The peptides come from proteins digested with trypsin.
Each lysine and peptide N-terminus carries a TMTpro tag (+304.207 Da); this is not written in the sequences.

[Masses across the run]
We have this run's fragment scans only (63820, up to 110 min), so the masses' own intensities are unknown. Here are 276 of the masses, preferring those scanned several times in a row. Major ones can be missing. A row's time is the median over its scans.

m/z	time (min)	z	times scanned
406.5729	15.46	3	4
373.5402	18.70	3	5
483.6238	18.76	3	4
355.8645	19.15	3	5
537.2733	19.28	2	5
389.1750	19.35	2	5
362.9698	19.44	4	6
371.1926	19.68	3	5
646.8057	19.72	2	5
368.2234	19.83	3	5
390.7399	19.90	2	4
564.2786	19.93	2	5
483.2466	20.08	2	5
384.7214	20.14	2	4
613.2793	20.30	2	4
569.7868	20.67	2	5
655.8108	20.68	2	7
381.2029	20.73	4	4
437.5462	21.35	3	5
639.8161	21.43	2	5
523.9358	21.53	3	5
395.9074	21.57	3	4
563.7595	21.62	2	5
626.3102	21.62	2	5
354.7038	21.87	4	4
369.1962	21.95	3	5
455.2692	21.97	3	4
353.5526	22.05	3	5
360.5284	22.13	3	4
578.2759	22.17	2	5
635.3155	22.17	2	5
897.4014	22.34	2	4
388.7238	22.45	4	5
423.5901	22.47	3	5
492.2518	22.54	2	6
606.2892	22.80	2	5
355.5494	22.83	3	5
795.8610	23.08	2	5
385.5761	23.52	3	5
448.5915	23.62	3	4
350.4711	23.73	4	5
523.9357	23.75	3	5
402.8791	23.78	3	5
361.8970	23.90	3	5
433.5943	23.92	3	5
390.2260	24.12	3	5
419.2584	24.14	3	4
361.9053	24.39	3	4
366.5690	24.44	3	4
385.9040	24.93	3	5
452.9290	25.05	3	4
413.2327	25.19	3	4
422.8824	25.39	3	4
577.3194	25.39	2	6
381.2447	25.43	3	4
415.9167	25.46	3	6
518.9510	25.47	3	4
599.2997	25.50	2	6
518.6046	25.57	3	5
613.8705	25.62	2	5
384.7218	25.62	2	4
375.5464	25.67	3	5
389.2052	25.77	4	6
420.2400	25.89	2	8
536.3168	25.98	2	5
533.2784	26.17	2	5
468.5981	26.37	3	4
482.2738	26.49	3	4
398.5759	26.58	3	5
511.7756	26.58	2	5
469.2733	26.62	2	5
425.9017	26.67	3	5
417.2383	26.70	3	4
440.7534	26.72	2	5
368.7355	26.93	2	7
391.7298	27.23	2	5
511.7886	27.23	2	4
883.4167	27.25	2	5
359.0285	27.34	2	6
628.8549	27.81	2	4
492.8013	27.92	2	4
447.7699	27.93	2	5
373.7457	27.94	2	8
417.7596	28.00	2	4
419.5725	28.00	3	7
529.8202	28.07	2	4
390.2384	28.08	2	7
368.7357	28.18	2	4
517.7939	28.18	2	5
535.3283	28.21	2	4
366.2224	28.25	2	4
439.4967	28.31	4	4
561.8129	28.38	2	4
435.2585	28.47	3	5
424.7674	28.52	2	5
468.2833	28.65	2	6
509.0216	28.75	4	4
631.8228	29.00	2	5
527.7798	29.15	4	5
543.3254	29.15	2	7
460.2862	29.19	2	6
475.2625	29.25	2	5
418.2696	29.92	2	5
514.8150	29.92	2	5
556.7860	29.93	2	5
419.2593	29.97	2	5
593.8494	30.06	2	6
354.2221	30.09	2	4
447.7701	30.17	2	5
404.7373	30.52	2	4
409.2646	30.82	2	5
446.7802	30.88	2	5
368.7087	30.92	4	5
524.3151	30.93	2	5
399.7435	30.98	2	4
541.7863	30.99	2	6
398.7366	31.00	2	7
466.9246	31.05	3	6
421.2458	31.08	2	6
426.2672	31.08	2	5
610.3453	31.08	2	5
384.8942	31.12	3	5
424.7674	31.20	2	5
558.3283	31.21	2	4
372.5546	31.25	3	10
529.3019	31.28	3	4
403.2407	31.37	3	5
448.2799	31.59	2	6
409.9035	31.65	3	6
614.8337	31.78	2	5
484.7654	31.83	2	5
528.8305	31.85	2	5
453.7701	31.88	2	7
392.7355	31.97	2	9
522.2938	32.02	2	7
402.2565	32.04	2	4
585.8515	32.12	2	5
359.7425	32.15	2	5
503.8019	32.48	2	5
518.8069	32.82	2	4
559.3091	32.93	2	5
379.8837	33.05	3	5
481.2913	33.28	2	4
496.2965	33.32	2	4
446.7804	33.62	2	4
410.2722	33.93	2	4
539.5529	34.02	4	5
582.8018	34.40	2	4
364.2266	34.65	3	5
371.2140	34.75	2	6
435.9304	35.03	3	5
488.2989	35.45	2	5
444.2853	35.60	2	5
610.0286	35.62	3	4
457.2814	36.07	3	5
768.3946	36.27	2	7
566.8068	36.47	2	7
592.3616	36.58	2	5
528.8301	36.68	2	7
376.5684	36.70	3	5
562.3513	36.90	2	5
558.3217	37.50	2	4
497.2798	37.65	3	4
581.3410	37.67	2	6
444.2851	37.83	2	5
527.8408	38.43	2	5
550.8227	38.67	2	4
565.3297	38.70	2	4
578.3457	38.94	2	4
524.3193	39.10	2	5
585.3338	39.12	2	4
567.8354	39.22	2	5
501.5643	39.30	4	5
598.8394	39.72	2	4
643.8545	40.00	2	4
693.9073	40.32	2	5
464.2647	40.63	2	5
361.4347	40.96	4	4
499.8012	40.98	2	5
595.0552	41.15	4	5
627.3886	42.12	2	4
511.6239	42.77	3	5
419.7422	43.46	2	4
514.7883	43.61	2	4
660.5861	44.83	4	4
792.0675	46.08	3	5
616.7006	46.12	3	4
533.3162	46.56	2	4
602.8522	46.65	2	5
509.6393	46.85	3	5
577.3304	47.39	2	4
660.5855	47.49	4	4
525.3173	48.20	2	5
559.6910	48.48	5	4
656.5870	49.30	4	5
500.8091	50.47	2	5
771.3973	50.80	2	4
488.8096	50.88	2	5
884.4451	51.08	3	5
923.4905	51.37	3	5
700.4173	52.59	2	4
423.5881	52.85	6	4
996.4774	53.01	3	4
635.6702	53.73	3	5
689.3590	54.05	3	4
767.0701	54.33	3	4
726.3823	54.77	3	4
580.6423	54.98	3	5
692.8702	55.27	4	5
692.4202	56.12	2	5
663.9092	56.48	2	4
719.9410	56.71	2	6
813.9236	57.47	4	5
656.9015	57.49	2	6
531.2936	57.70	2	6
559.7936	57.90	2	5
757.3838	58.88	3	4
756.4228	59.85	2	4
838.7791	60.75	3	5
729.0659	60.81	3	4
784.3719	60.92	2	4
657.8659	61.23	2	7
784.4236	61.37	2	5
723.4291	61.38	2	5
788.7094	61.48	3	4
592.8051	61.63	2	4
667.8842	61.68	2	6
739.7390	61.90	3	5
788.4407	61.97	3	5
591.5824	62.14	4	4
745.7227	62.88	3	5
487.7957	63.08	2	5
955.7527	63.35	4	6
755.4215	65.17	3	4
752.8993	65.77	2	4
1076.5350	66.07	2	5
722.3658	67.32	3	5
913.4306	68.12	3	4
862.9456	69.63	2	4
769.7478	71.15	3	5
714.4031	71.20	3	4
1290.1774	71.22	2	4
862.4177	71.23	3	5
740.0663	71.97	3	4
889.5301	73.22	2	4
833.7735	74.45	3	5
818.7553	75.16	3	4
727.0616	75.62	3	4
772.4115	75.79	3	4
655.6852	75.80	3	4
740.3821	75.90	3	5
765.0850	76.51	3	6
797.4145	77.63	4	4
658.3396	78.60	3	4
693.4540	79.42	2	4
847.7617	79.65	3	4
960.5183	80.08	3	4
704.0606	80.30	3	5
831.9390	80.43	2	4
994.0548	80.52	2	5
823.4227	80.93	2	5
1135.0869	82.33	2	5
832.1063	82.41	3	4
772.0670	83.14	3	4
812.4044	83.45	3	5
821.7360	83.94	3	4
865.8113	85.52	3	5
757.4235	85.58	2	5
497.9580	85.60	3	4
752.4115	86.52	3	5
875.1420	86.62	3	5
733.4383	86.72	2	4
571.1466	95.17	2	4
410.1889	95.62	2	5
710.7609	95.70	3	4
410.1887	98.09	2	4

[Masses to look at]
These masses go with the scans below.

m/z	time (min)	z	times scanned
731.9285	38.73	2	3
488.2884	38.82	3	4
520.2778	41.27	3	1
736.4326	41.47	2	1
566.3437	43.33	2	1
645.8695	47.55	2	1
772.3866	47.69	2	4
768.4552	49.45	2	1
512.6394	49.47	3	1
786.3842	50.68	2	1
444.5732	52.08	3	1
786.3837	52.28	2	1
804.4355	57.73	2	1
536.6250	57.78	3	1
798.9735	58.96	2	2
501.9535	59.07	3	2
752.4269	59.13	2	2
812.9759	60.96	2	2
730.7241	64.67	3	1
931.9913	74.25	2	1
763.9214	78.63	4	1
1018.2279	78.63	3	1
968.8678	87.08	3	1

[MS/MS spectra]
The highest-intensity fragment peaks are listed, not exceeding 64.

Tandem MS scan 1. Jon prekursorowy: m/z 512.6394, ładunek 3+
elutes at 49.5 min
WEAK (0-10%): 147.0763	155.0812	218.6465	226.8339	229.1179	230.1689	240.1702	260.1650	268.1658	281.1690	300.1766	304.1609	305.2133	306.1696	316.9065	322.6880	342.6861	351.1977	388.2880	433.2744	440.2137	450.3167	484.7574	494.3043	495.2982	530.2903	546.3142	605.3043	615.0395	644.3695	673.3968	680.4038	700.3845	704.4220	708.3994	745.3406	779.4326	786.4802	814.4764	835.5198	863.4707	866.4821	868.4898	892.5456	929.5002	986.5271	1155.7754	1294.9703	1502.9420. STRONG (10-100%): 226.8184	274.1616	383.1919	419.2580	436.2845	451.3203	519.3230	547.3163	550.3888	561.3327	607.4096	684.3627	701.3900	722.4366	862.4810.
Leading candidate: NQPDNVIK (confidence 60%); alternatively NQPDNIVK (confidence 35%)
The peaks leave doubt about the order of one residue pair.
Marked peaks under the best match:
| m/z | ion |
|---|---|
| 451.3203 | y1 |
| 892.5456 | y5 |
| 495.2982 | y6++ |
| 419.2580 | b1 |
| 547.3163 | b2 |
| 644.3695 | b3 |
| 530.2903 | b2-NH3 |
| 519.3230 | a2 |
| 305.2133 | intact tag |

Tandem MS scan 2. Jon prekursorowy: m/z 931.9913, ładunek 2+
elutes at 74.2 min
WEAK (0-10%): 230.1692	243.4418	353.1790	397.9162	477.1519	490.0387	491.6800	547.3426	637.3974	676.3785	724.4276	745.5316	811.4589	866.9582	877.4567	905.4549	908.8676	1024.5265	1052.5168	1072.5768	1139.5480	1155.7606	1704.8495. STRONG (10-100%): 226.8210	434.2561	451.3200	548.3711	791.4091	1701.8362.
Leading candidate: ELEDNFSSWK (confidence 99%)
Marked peaks:
| m/z | ion |
|---|---|
| 451.3200 | y1 |
| 637.3974 | y2 |
| 724.4276 | y3 |
| 811.4589 | y4 |
| 1072.5768 | y6 |
| 434.2561 | b1 |
| 547.3426 | b2 |
| 676.3785 | b3 |
| 791.4091 | b4 |
| 905.4549 | b5 |
| 1052.5168 | b6 |
| 1139.5480 | b7 |
| 877.4567 | a5 |
| 1024.5265 | a6 |

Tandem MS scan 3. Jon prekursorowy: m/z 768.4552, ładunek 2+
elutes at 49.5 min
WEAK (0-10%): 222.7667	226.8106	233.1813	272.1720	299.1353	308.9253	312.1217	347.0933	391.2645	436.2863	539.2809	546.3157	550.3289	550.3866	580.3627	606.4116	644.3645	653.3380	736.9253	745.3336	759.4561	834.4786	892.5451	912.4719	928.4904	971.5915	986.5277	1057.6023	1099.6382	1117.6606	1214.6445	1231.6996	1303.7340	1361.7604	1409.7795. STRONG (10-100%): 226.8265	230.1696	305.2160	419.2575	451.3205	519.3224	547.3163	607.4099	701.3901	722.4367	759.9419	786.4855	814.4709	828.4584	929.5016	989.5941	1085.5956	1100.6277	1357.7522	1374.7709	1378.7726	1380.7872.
Leading candidate: NQPDNVIK (confidence 65%); alternatively NQPDNIVK (confidence 15%); alternatively other (confidence 20%)
The peaks leave doubt about the order of one residue pair.
Marked peaks under the best match:
| m/z | ion |
|---|---|
| 451.3205 | y1 |
| 892.5451 | y5 |
| 989.5941 | y6 |
| 1117.6606 | y7 |
| 419.2575 | b1 |
| 547.3163 | b2 |
| 644.3645 | b3 |
| 1085.5956 | b7 |
| 971.5915 | y6-H2O |
| 1099.6382 | y7-H2O |
| 1100.6277 | y7-NH3 |
| 550.3289 | y7-H2O++ |
| 391.2645 | a1 |
| 519.3224 | a2 |
| 1057.6023 | a7 |
| 759.4561 | p-H2O++ |
| 759.9419 | p-NH3++ |
| 539.2809 | int PDNVI |
| 305.2160 | intact tag |

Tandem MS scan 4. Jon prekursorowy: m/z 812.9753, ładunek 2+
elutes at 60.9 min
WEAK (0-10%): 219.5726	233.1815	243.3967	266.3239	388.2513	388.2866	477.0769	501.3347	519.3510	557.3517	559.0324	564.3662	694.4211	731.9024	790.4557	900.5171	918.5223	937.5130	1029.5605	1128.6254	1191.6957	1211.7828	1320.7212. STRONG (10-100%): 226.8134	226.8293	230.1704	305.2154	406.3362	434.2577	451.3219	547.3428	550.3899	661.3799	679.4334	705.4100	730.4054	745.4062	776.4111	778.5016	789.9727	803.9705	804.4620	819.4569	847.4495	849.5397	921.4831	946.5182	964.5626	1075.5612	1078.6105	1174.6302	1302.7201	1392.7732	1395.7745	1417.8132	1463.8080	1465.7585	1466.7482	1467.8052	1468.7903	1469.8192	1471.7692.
Leading candidate: T(+27.99)LNDAVEVK (confidence 90%)
Marked peaks:
| m/z | ion |
|---|---|
| 451.3219 | y1 |
| 550.3899 | y2 |
| 679.4334 | y3 |
| 778.5016 | y4 |
| 849.5397 | y5 |
| 964.5626 | y6 |
| 1078.6105 | y7 |
| 1191.6957 | y8 |
| 434.2577 | b1 |
| 547.3428 | b2 |
| 661.3799 | b3 |
| 776.4111 | b4 |
| 847.4495 | b5 |
| 946.5182 | b6 |
| 1075.5612 | b7 |
| 1174.6302 | b8 |
| 519.3510 | a2 |
| 819.4569 | a5 |
| 918.5223 | a6 |
| 803.9705 | p-H2O++ |
| 804.4620 | p-NH3++ |
| 305.2154 | intact tag |

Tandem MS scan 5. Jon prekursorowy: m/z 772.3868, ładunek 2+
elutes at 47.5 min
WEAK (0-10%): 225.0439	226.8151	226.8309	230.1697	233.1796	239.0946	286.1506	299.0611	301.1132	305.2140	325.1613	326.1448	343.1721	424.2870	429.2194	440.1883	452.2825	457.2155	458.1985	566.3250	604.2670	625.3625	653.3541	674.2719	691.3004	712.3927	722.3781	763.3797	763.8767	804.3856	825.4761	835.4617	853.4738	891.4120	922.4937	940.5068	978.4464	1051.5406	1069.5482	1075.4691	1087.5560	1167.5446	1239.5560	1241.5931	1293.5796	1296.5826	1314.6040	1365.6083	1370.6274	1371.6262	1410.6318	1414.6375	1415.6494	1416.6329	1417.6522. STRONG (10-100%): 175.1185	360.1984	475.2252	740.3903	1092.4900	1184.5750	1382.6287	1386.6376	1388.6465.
Leading candidate: FNSSLSEDGQR (confidence 99%)
Marked peaks:
| m/z | ion |
|---|---|
| 175.1185 | y1 |
| 360.1984 | y3 |
| 475.2252 | y4 |
| 604.2670 | y5 |
| 691.3004 | y6 |
| 804.3856 | y7 |
| 891.4120 | y8 |
| 978.4464 | y9 |
| 1092.4900 | y10 |
| 452.2825 | b1 |
| 566.3250 | b2 |
| 653.3541 | b3 |
| 740.3903 | b4 |
| 853.4738 | b5 |
| 940.5068 | b6 |
| 1069.5482 | b7 |
| 1184.5750 | b8 |
| 1241.5931 | b9 |
| 286.1506 | y2-NH3 |
| 343.1721 | y3-NH3 |
| 457.2155 | y4-H2O |
| 458.1985 | y4-NH3 |
| 674.2719 | y6-NH3 |
| 1075.4691 | y10-NH3 |
| 722.3781 | b4-H2O |
| 835.4617 | b5-H2O |
| 922.4937 | b6-H2O |
| 1051.5406 | b7-H2O |
| 1167.5446 | b8-NH3 |
| 424.2870 | a1 |
| 625.3625 | a3 |
| 712.3927 | a4 |
| 825.4761 | a5 |
| 763.3797 | p-H2O++ |
| 763.8767 | p-NH3++ |
| 301.1132 | int DGQ |
| 305.2140 | intact tag |

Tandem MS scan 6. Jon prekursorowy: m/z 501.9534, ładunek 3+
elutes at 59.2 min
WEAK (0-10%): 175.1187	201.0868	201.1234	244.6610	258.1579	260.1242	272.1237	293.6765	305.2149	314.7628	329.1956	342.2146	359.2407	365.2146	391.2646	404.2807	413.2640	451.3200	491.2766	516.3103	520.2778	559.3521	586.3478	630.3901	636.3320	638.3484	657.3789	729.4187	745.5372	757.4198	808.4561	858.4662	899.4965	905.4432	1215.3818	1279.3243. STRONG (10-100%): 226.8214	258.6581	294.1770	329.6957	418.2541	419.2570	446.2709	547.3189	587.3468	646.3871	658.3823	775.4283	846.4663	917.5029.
Leading candidate: NPAAAEVTSALR (confidence 99%)
Marked peaks:
| m/z | ion |
|---|---|
| 175.1187 | y1 |
| 359.2407 | y3 |
| 446.2709 | y4 |
| 547.3189 | y5 |
| 646.3871 | y6 |
| 775.4283 | y7 |
| 846.4663 | y8 |
| 917.5029 | y9 |
| 419.2570 | b1 |
| 516.3103 | b2 |
| 587.3468 | b3 |
| 658.3823 | b4 |
| 729.4187 | b5 |
| 858.4662 | b6 |
| 342.2146 | y3-NH3 |
| 757.4198 | y7-H2O |
| 899.4965 | y9-H2O |
| 391.2646 | a1 |
| 559.3521 | a3 |
| 630.3901 | a4 |
| 201.0868 | int AE |
| 201.1234 | int VT |
| 260.1242 | int TSA |
| 272.1237 | int AAE |
| 305.2149 | intact tag |

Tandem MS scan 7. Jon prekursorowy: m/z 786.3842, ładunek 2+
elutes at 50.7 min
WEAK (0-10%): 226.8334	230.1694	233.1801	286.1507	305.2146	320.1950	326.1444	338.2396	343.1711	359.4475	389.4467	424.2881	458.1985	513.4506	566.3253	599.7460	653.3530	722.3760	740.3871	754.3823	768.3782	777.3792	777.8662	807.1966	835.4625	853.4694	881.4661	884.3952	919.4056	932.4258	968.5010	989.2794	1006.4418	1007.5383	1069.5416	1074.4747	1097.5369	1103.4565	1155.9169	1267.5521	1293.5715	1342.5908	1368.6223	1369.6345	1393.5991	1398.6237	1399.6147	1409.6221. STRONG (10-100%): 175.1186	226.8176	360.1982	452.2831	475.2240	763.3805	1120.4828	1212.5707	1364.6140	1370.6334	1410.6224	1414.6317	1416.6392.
Against scan 5, this peptide measures about 27.99 Da heavier. The peaks in common include scan 5's b1, b2, b3, b4, b5, y1, y3 and y4. Moved by the same mass: scan 5's b6 to 968.5010, b7 to 1097.5369, b8 to 1212.5707, y8 to 919.4056, y9 to 1006.4418.
Leading candidate: FNSSLS(+27.99)EDGQR (confidence 90%)
Marked peaks:
| m/z | ion |
|---|---|
| 175.1186 | y1 |
| 360.1982 | y3 |
| 475.2240 | y4 |
| 919.4056 | y8 |
| 1006.4418 | y9 |
| 1120.4828 | y10 |
| 452.2831 | b1 |
| 566.3253 | b2 |
| 653.3530 | b3 |
| 740.3871 | b4 |
| 853.4694 | b5 |
| 968.5010 | b6 |
| 1097.5369 | b7 |
| 1212.5707 | b8 |
| 286.1507 | y2-NH3 |
| 343.1711 | y3-NH3 |
| 458.1985 | y4-NH3 |
| 1103.4565 | y10-NH3 |
| 722.3760 | b4-H2O |
| 835.4625 | b5-H2O |
| 424.2881 | a1 |
| 1069.5416 | a7 |
| 777.3792 | p-H2O++ |
| 777.8662 | p-NH3++ |
| 305.2146 | intact tag |

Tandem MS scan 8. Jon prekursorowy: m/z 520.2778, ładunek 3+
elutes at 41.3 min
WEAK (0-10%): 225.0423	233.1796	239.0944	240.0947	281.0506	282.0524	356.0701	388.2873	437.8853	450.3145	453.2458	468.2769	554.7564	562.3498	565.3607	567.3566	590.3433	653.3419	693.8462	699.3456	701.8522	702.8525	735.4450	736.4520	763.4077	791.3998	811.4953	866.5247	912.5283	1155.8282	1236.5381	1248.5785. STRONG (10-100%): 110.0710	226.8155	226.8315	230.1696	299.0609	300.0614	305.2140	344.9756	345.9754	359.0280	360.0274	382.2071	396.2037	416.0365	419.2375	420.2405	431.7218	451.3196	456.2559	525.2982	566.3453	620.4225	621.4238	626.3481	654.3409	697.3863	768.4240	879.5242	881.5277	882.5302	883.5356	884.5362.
Leading candidate: YGEHAMDK (confidence 99%)
Marked peaks:
| m/z | ion |
|---|---|
| 451.3196 | y1 |
| 566.3453 | y2 |
| 697.3863 | y3 |
| 768.4240 | y4 |
| 453.2458 | y5++ |
| 468.2769 | b1 |
| 525.2982 | b2 |
| 654.3409 | b3 |
| 791.3998 | b4 |
| 396.2037 | b4++ |
| 431.7218 | b5++ |
| 554.7564 | b7++ |
| 626.3481 | a3 |
| 763.4077 | a4 |
| 110.0710 | immonium H |
| 305.2140 | intact tag |

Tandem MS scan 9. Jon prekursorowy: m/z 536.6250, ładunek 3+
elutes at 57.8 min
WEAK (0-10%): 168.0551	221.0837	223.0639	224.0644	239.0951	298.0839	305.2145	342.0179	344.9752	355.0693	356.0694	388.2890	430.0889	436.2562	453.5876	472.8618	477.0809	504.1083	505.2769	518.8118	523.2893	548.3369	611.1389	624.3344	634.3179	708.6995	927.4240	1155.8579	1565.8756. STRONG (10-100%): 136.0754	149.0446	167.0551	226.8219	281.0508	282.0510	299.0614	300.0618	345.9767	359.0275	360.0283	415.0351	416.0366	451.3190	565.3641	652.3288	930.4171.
Leading candidate: MSEYDLNK (confidence 90%)
Marked peaks:
| m/z | ion |
|---|---|
| 451.3190 | y1 |
| 565.3641 | y2 |
| 436.2562 | b1 |
| 523.2893 | b2 |
| 652.3288 | b3 |
| 930.4171 | b5 |
| 548.3369 | y2-NH3 |
| 505.2769 | b2-H2O |
| 634.3179 | b3-H2O |
| 624.3344 | a3 |
| 136.0754 | immonium Y |
| 305.2145 | intact tag |

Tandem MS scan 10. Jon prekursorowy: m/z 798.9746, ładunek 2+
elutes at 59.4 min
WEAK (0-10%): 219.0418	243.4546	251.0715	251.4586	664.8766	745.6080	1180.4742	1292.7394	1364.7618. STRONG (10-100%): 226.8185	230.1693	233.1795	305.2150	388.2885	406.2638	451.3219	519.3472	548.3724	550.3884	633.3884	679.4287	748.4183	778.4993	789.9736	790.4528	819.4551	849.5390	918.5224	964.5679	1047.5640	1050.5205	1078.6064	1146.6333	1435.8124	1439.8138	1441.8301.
Relative to scan 4, this peptide measures about 28.00 Da lighter. Shared peaks include scan 4's y1, y2, y3, y4, y5, y6 and y7. Moved by the same mass: that scan's b1 to 406.2638, b2 to 519.3472, b3 to 633.3884, b4 to 748.4183, b5 to 819.4551.
Leading candidate: TLNDAVEVK (confidence 99%)
Marked peaks:
| m/z | ion |
|---|---|
| 451.3219 | y1 |
| 550.3884 | y2 |
| 679.4287 | y3 |
| 778.4993 | y4 |
| 849.5390 | y5 |
| 964.5679 | y6 |
| 1078.6064 | y7 |
| 406.2638 | b1 |
| 519.3472 | b2 |
| 633.3884 | b3 |
| 748.4183 | b4 |
| 819.4551 | b5 |
| 918.5224 | b6 |
| 1047.5640 | b7 |
| 1146.6333 | b8 |
| 789.9736 | p-H2O++ |
| 305.2150 | intact tag |

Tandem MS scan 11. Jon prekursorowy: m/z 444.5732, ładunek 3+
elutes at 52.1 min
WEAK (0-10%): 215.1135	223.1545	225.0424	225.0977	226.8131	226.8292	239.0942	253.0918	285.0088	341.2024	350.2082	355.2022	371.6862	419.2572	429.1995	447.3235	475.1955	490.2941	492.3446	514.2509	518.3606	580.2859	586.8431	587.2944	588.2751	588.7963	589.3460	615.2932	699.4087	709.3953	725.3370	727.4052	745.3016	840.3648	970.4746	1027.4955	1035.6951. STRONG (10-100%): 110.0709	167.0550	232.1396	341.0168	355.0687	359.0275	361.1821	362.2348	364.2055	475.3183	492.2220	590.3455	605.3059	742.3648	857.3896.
Leading candidate: GIDHLMEGR (confidence 50%); alternatively GLDHLMEGR (confidence 50%)
The I/L forms fit the peaks equally well.
Marked peaks under the best match:
| m/z | ion |
|---|---|
| 232.1396 | y2 |
| 361.1821 | y3 |
| 492.2220 | y4 |
| 605.3059 | y5 |
| 742.3648 | y6 |
| 371.6862 | y6++ |
| 857.3896 | y7 |
| 429.1995 | y7++ |
| 970.4746 | y8 |
| 362.2348 | b1 |
| 475.3183 | b2 |
| 590.3455 | b3 |
| 727.4052 | b4 |
| 364.2055 | b4++ |
| 215.1135 | y2-NH3 |
| 475.1955 | y4-NH3 |
| 587.2944 | y5-H2O |
| 588.2751 | y5-NH3 |
| 725.3370 | y6-NH3 |
| 840.3648 | y7-NH3 |
| 709.3953 | b4-H2O |
| 355.2022 | b4-H2O++ |
| 447.3235 | a2 |
| 699.4087 | a4 |
| 225.0977 | int DH-CO |
| 253.0918 | int DH |
| 110.0709 | immonium H |

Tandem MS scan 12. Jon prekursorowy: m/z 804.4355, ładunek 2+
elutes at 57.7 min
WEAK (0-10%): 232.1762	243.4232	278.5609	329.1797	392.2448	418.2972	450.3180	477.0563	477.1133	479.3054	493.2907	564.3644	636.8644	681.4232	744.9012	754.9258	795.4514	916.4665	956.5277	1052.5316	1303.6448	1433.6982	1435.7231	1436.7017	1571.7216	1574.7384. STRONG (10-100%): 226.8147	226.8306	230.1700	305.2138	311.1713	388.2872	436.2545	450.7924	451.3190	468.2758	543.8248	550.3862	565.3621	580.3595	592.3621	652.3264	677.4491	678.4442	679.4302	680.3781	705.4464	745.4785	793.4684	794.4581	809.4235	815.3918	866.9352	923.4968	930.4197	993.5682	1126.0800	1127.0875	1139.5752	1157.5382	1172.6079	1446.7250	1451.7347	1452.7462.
The same neutral mass as scan 9, at another charge and at about the same time. Recurring here: that scan's b1, b3, b5, y1 and y2.
Leading candidate: MSEYDLNK (confidence 99%)
Marked peaks:
| m/z | ion |
|---|---|
| 451.3190 | y1 |
| 565.3621 | y2 |
| 678.4442 | y3 |
| 793.4684 | y4 |
| 956.5277 | y5 |
| 1172.6079 | y7 |
| 436.2545 | b1 |
| 652.3264 | b3 |
| 815.3918 | b4 |
| 930.4197 | b5 |
| 1157.5382 | b7 |
| 305.2138 | intact tag |
Likely co-fragmented peptide: YKGEWSEEDVEK, charge 3, m/z 804.43; its peaks: y2 580.3595, y3 679.4302, y4 794.4581, y5 923.4968, y7 1139.5752

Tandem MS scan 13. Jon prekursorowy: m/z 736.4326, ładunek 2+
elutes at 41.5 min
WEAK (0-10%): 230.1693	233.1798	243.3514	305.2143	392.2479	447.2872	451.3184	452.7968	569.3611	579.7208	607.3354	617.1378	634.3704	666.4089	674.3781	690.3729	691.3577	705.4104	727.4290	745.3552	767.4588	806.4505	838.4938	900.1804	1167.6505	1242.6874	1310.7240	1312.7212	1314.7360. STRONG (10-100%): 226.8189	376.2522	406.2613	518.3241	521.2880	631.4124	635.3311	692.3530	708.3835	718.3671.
Leading candidate: SQ(+0.98)IATSQK (confidence 99%)
Marked peaks:
| m/z | ion |
|---|---|
| 451.3184 | y1 |
| 666.4089 | y3 |
| 767.4588 | y4 |
| 838.4938 | y5 |
| 392.2479 | b1 |
| 521.2880 | b2 |
| 634.3704 | b3 |
| 705.4104 | b4 |
| 806.4505 | b5 |
| 727.4290 | p-H2O++ |
| 305.2143 | intact tag |

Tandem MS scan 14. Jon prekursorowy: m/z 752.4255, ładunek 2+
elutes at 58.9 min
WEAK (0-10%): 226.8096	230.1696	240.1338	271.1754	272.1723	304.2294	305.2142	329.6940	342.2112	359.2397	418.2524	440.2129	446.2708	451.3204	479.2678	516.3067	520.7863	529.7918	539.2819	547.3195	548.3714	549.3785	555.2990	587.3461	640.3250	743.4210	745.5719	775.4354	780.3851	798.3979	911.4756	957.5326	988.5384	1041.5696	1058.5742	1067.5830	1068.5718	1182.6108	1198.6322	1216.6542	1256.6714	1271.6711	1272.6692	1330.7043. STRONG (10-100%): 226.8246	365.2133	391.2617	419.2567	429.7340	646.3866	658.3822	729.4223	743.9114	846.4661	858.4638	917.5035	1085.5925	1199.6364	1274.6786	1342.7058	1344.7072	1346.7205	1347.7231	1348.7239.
Same neutral mass as scan 6, in a different charge state and at about the same time. Recurring here: that scan's b6, y3, y4, y5, y6, y7, y8 and y9.
Leading candidate: NPAAAEVTSALR (confidence 99%)
Marked peaks:
| m/z | ion |
|---|---|
| 359.2397 | y3 |
| 446.2708 | y4 |
| 547.3195 | y5 |
| 646.3866 | y6 |
| 775.4354 | y7 |
| 846.4661 | y8 |
| 917.5035 | y9 |
| 988.5384 | y10 |
| 1085.5925 | y11 |
| 419.2567 | b1 |
| 516.3067 | b2 |
| 587.3461 | b3 |
| 658.3822 | b4 |
| 729.4223 | b5 |
| 858.4638 | b6 |
| 957.5326 | b7 |
| 1058.5742 | b8 |
| 1216.6542 | b10 |
| 271.1754 | y2-NH3 |
| 342.2112 | y3-NH3 |
| 1067.5830 | y11-H2O |
| 1068.5718 | y11-NH3 |
| 1198.6322 | b10-H2O |
| 391.2617 | a1 |
| 743.4210 | p-H2O++ |
| 743.9114 | p-NH3++ |
| 240.1338 | int PAA |
| 440.2129 | int PAAAE |
| 539.2819 | int PAAAEV |
| 305.2142 | intact tag |

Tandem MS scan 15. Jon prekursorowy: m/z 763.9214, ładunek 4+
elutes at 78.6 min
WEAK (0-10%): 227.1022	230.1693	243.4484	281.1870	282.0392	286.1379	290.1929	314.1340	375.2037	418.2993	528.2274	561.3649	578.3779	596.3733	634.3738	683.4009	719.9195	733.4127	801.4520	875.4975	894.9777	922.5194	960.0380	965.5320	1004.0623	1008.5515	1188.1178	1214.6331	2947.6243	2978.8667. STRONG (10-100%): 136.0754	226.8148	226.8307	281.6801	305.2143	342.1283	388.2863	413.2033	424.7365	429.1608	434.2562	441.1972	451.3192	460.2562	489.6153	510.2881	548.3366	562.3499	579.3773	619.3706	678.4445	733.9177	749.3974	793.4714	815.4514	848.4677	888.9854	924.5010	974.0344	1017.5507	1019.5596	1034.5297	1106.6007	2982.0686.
Leading candidate: ESLDVADKYFAVSPEDVQK (confidence 99%)
Marked peaks:
| m/z | ion |
|---|---|
| 451.3192 | y1 |
| 579.3773 | y2 |
| 290.1929 | y2++ |
| 678.4445 | y3 |
| 793.4714 | y4 |
| 922.5194 | y5 |
| 1019.5596 | y6 |
| 510.2881 | y6++ |
| 1106.6007 | y7 |
| 434.2562 | b1 |
| 634.3738 | b3 |
| 749.3974 | b4 |
| 848.4677 | b5 |
| 1034.5297 | b7 |
| 733.9177 | b8++ |
| 815.4514 | b9++ |
| 888.9854 | b10++ |
| 924.5010 | b11++ |
| 974.0344 | b12++ |
| 1017.5507 | b13++ |
| 1188.1178 | b16++ |
| 561.3649 | y2-H2O |
| 562.3499 | y2-NH3 |
| 281.6801 | y2-NH3++ |
| 965.5320 | b12-NH3++ |
| 1008.5515 | b13-H2O++ |
| 227.1022 | int PE |
| 286.1379 | int DVA |
| 314.1340 | int SPE |
| 342.1283 | int PED |
| 413.2033 | int VSPE |
| 429.1608 | int SPED |
| 441.1972 | int PEDV |
| 548.3366 | int DK |
| 596.3733 | int KY |
| 619.3706 | int ADK |
| 136.0754 | immonium Y |
| 305.2143 | intact tag |

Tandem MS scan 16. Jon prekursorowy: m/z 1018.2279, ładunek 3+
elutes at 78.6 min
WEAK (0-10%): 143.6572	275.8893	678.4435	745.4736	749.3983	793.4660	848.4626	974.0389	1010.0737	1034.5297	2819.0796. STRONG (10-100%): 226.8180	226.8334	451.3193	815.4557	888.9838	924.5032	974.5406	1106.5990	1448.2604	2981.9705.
The same neutral mass as scan 15, in a different charge state and at about the same time. Shared peaks include scan 15's b9++, b10++, b11++, b12++, y1, y3, y4 and y7.
Leading candidate: ESLDVADKYFAVSPEDVQK (confidence 99%)
Marked peaks:
| m/z | ion |
|---|---|
| 451.3193 | y1 |
| 678.4435 | y3 |
| 793.4660 | y4 |
| 1106.5990 | y7 |
| 1010.0737 | y12++ |
| 749.3983 | b4 |
| 848.4626 | b5 |
| 1034.5297 | b7 |
| 815.4557 | b9++ |
| 888.9838 | b10++ |
| 924.5032 | b11++ |
| 974.0389 | b12++ |
| 974.5406 | b12++ isotope |

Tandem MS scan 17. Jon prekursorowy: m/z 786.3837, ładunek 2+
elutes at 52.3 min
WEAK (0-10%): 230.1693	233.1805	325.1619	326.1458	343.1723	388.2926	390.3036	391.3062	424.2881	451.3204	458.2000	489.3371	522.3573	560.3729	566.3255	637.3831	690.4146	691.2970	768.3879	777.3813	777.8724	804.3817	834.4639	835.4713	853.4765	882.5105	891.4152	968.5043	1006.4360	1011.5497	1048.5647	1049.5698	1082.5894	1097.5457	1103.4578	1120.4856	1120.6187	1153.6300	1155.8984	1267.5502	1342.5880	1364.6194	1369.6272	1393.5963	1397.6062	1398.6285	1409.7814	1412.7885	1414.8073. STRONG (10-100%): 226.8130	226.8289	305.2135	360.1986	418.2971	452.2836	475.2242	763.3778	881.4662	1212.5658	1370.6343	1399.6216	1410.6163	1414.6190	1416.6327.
The same precursor as scan 7, but 2 min later. A modification may sit on another residue here, which would move the fragments between the two sites. Shared peaks include that scan's b2, b6, b7, b8, y3, y4, y9 and y10.
Leading candidate: FNS(+27.99)SLSEDGQR (confidence 85%); alternatively other (confidence 15%)
Marked peaks:
| m/z | ion |
|---|---|
| 360.1986 | y3 |
| 475.2242 | y4 |
| 691.2970 | y6 |
| 804.3817 | y7 |
| 891.4152 | y8 |
| 1006.4360 | y9 |
| 1120.4856 | y10 |
| 452.2836 | b1 |
| 566.3255 | b2 |
| 768.3879 | b4 |
| 881.4662 | b5 |
| 968.5043 | b6 |
| 1097.5457 | b7 |
| 1212.5658 | b8 |
| 343.1723 | y3-NH3 |
| 458.2000 | y4-NH3 |
| 1103.4578 | y10-NH3 |
| 424.2881 | a1 |
| 853.4765 | a5 |
| 777.3813 | p-H2O++ |
| 777.8724 | p-NH3++ |
| 305.2135 | intact tag |

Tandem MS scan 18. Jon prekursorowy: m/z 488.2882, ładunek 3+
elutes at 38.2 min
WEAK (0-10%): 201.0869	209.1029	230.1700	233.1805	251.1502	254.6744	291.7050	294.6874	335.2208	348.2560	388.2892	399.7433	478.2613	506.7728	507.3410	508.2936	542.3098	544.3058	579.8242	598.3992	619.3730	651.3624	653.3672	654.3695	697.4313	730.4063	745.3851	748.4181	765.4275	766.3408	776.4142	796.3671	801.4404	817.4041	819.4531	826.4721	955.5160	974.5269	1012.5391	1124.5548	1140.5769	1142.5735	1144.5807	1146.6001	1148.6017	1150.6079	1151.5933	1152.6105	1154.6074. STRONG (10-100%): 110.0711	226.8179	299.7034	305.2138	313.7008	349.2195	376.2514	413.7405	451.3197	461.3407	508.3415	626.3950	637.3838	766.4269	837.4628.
Leading candidate: AIHAEEGK (confidence 50%); alternatively ALHAEEGK (confidence 50%)
The I/L forms fit the peaks equally well.
Marked peaks under the best match:
| m/z | ion |
|---|---|
| 451.3197 | y1 |
| 508.3415 | y2 |
| 254.6744 | y2++ |
| 637.3838 | y3 |
| 766.4269 | y4 |
| 837.4628 | y5 |
| 974.5269 | y6 |
| 544.3058 | y7++ |
| 376.2514 | b1 |
| 626.3950 | b3 |
| 313.7008 | b3++ |
| 697.4313 | b4 |
| 349.2195 | b4++ |
| 826.4721 | b5 |
| 413.7405 | b5++ |
| 955.5160 | b6 |
| 478.2613 | b6++ |
| 1012.5391 | b7 |
| 506.7728 | b7++ |
| 619.3730 | y3-H2O |
| 748.4181 | y4-H2O |
| 819.4531 | y5-H2O |
| 348.2560 | a1 |
| 461.3407 | a2 |
| 598.3992 | a3 |
| 201.0869 | int AE |
| 209.1029 | int HA |
| 251.1502 | int IH |
| 110.0711 | immonium H |
| 305.2138 | intact tag |

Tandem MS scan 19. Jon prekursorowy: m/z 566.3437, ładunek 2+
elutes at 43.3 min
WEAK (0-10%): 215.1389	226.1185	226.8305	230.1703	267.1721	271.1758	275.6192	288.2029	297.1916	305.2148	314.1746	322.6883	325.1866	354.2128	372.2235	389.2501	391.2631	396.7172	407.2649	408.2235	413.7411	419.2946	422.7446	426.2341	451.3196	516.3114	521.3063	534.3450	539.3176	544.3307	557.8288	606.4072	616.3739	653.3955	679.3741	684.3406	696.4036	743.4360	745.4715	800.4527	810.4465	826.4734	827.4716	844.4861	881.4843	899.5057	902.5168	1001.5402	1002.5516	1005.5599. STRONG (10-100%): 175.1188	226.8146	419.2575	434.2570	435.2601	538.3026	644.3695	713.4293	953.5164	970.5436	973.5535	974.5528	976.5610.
Leading candidate: NPQVTLR (confidence 99%)
Marked peaks:
| m/z | ion |
|---|---|
| 175.1188 | y1 |
| 288.2029 | y2 |
| 389.2501 | y3 |
| 616.3739 | y5 |
| 713.4293 | y6 |
| 419.2575 | b1 |
| 516.3114 | b2 |
| 644.3695 | b3 |
| 743.4360 | b4 |
| 844.4861 | b5 |
| 271.1758 | y2-NH3 |
| 372.2235 | y3-NH3 |
| 696.4036 | y6-NH3 |
| 826.4734 | b5-H2O |
| 391.2631 | a1 |
| 557.8288 | p-NH3++ |
| 325.1866 | int PQV |
| 426.2341 | int PQVT |
| 539.3176 | int PQVTL |
| 305.2148 | intact tag |

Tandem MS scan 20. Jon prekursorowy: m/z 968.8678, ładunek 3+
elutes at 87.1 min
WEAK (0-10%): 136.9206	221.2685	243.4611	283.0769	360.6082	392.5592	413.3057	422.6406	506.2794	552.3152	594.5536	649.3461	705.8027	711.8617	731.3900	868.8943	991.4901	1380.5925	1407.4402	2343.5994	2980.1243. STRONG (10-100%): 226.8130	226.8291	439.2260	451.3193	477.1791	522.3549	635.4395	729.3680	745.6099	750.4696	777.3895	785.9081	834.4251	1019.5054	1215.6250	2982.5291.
Leading candidate: QTDANGQPVNQILVEAATDIAK (confidence 90%)
Marked peaks:
| m/z | ion |
|---|---|
| 451.3193 | y1 |
| 522.3549 | y2 |
| 635.4395 | y3 |
| 750.4696 | y4 |
| 649.3461 | b3 |
| 834.4251 | b5 |
| 1019.5054 | b7 |
| 1215.6250 | b9 |
| 439.2260 | int QPVN |
| 552.3152 | int PVNQI |

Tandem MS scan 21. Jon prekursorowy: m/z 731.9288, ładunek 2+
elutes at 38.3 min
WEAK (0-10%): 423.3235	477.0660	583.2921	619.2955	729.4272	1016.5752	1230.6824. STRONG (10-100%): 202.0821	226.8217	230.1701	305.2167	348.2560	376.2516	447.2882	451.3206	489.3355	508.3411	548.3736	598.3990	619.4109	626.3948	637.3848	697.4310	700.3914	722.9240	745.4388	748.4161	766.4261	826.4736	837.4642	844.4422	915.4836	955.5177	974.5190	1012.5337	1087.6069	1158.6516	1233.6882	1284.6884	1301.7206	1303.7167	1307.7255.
Leading candidate: AIHAEEGK (confidence 50%); alternatively ALHAEEGK (confidence 50%)
The I/L forms fit the peaks equally well.
Marked peaks under the best match:
| m/z | ion |
|---|---|
| 451.3206 | y1 |
| 508.3411 | y2 |
| 637.3848 | y3 |
| 766.4261 | y4 |
| 837.4642 | y5 |
| 974.5190 | y6 |
| 1087.6069 | y7 |
| 376.2516 | b1 |
| 489.3355 | b2 |
| 626.3948 | b3 |
| 697.4310 | b4 |
| 826.4736 | b5 |
| 955.5177 | b6 |
| 1012.5337 | b7 |
| 748.4161 | y4-H2O |
| 348.2560 | a1 |
| 598.3990 | a3 |
| 722.9240 | p-H2O++ |
| 305.2167 | intact tag |

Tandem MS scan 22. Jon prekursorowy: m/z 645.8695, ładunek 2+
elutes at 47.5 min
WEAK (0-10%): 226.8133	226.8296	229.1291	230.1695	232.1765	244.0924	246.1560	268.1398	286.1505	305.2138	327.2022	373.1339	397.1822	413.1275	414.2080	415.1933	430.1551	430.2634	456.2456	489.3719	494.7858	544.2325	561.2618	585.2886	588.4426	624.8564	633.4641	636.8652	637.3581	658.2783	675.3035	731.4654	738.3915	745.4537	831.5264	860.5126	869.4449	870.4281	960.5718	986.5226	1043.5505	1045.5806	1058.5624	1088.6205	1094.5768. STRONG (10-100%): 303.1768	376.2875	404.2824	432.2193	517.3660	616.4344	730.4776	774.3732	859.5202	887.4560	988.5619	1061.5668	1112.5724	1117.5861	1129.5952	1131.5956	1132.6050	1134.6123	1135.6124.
Leading candidate: VLVNEEGAR (confidence 99%)
Marked peaks:
| m/z | ion |
|---|---|
| 246.1560 | y2 |
| 303.1768 | y3 |
| 432.2193 | y4 |
| 561.2618 | y5 |
| 675.3035 | y6 |
| 774.3732 | y7 |
| 887.4560 | y8 |
| 404.2824 | b1 |
| 517.3660 | b2 |
| 616.4344 | b3 |
| 730.4776 | b4 |
| 859.5202 | b5 |
| 988.5619 | b6 |
| 1045.5806 | b7 |
| 229.1291 | y2-NH3 |
| 286.1505 | y3-NH3 |
| 414.2080 | y4-H2O |
| 415.1933 | y4-NH3 |
| 544.2325 | y5-NH3 |
| 658.2783 | y6-NH3 |
| 869.4449 | y8-H2O |
| 870.4281 | y8-NH3 |
| 376.2875 | a1 |
| 489.3719 | a2 |
| 588.4426 | a3 |
| 831.5264 | a5 |
| 960.5718 | a6 |
| 636.8652 | p-H2O++ |
| 637.3581 | p-NH3++ |
| 327.2022 | int LVN |
| 373.1339 | int NEE |
| 430.1551 | int NEEG |
| 456.2456 | int LVNE |
| 305.2138 | intact tag |

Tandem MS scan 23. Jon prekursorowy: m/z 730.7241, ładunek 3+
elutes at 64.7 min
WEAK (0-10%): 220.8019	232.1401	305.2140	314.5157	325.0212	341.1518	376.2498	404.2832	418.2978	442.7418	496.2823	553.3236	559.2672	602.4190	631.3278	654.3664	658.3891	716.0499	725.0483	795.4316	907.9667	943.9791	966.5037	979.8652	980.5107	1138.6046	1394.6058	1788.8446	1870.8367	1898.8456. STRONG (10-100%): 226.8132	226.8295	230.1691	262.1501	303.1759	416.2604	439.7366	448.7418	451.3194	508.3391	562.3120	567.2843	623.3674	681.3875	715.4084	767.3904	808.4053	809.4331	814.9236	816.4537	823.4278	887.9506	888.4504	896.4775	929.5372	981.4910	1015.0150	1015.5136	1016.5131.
Leading candidate: AGEWNRDQITGIELAGR (confidence 99%)
Marked peaks:
| m/z | ion |
|---|---|
| 232.1401 | y2 |
| 303.1759 | y3 |
| 416.2604 | y4 |
| 658.3891 | y6 |
| 715.4084 | y7 |
| 816.4537 | y8 |
| 929.5372 | y9 |
| 814.9236 | y14++ |
| 907.9667 | y16++ |
| 376.2498 | b1 |
| 562.3120 | b3 |
| 567.2843 | b7++ |
| 823.4278 | b12++ |
| 887.9506 | b13++ |
| 725.0483 | p-NH3+++ |
| 305.2140 | intact tag |
| 888.4504 | b13++ isotope |

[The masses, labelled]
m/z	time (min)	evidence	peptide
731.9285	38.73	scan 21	AIHAEEGK (I or L uncertain)
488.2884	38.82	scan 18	AIHAEEGK (I or L uncertain)
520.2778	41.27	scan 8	YGEHAMDK
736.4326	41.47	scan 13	SQ(+0.98)IATSQK
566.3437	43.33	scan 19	NPQVTLR
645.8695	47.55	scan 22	VLVNEEGAR
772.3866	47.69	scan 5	FNSSLSEDGQR
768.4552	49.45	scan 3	NQPDNVIK (uncertain)
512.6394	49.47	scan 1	NQPDNVIK (uncertain)
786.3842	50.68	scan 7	FNSSLS(+27.99)EDGQR
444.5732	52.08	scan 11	GIDHLMEGR (I or L uncertain)
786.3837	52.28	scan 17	FNS(+27.99)SLSEDGQR
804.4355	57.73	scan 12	MSEYDLNK
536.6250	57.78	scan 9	MSEYDLNK
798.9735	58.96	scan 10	TLNDAVEVK
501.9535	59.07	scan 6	NPAAAEVTSALR
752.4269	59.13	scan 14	NPAAAEVTSALR
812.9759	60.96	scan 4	T(+27.99)LNDAVEVK
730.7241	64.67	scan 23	AGEWNRDQITGIELAGR
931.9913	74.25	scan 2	ELEDNFSSWK
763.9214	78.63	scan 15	ESLDVADKYFAVSPEDVQK
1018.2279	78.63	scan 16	ESLDVADKYFAVSPEDVQK
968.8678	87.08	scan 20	QTDANGQPVNQILVEAATDIAK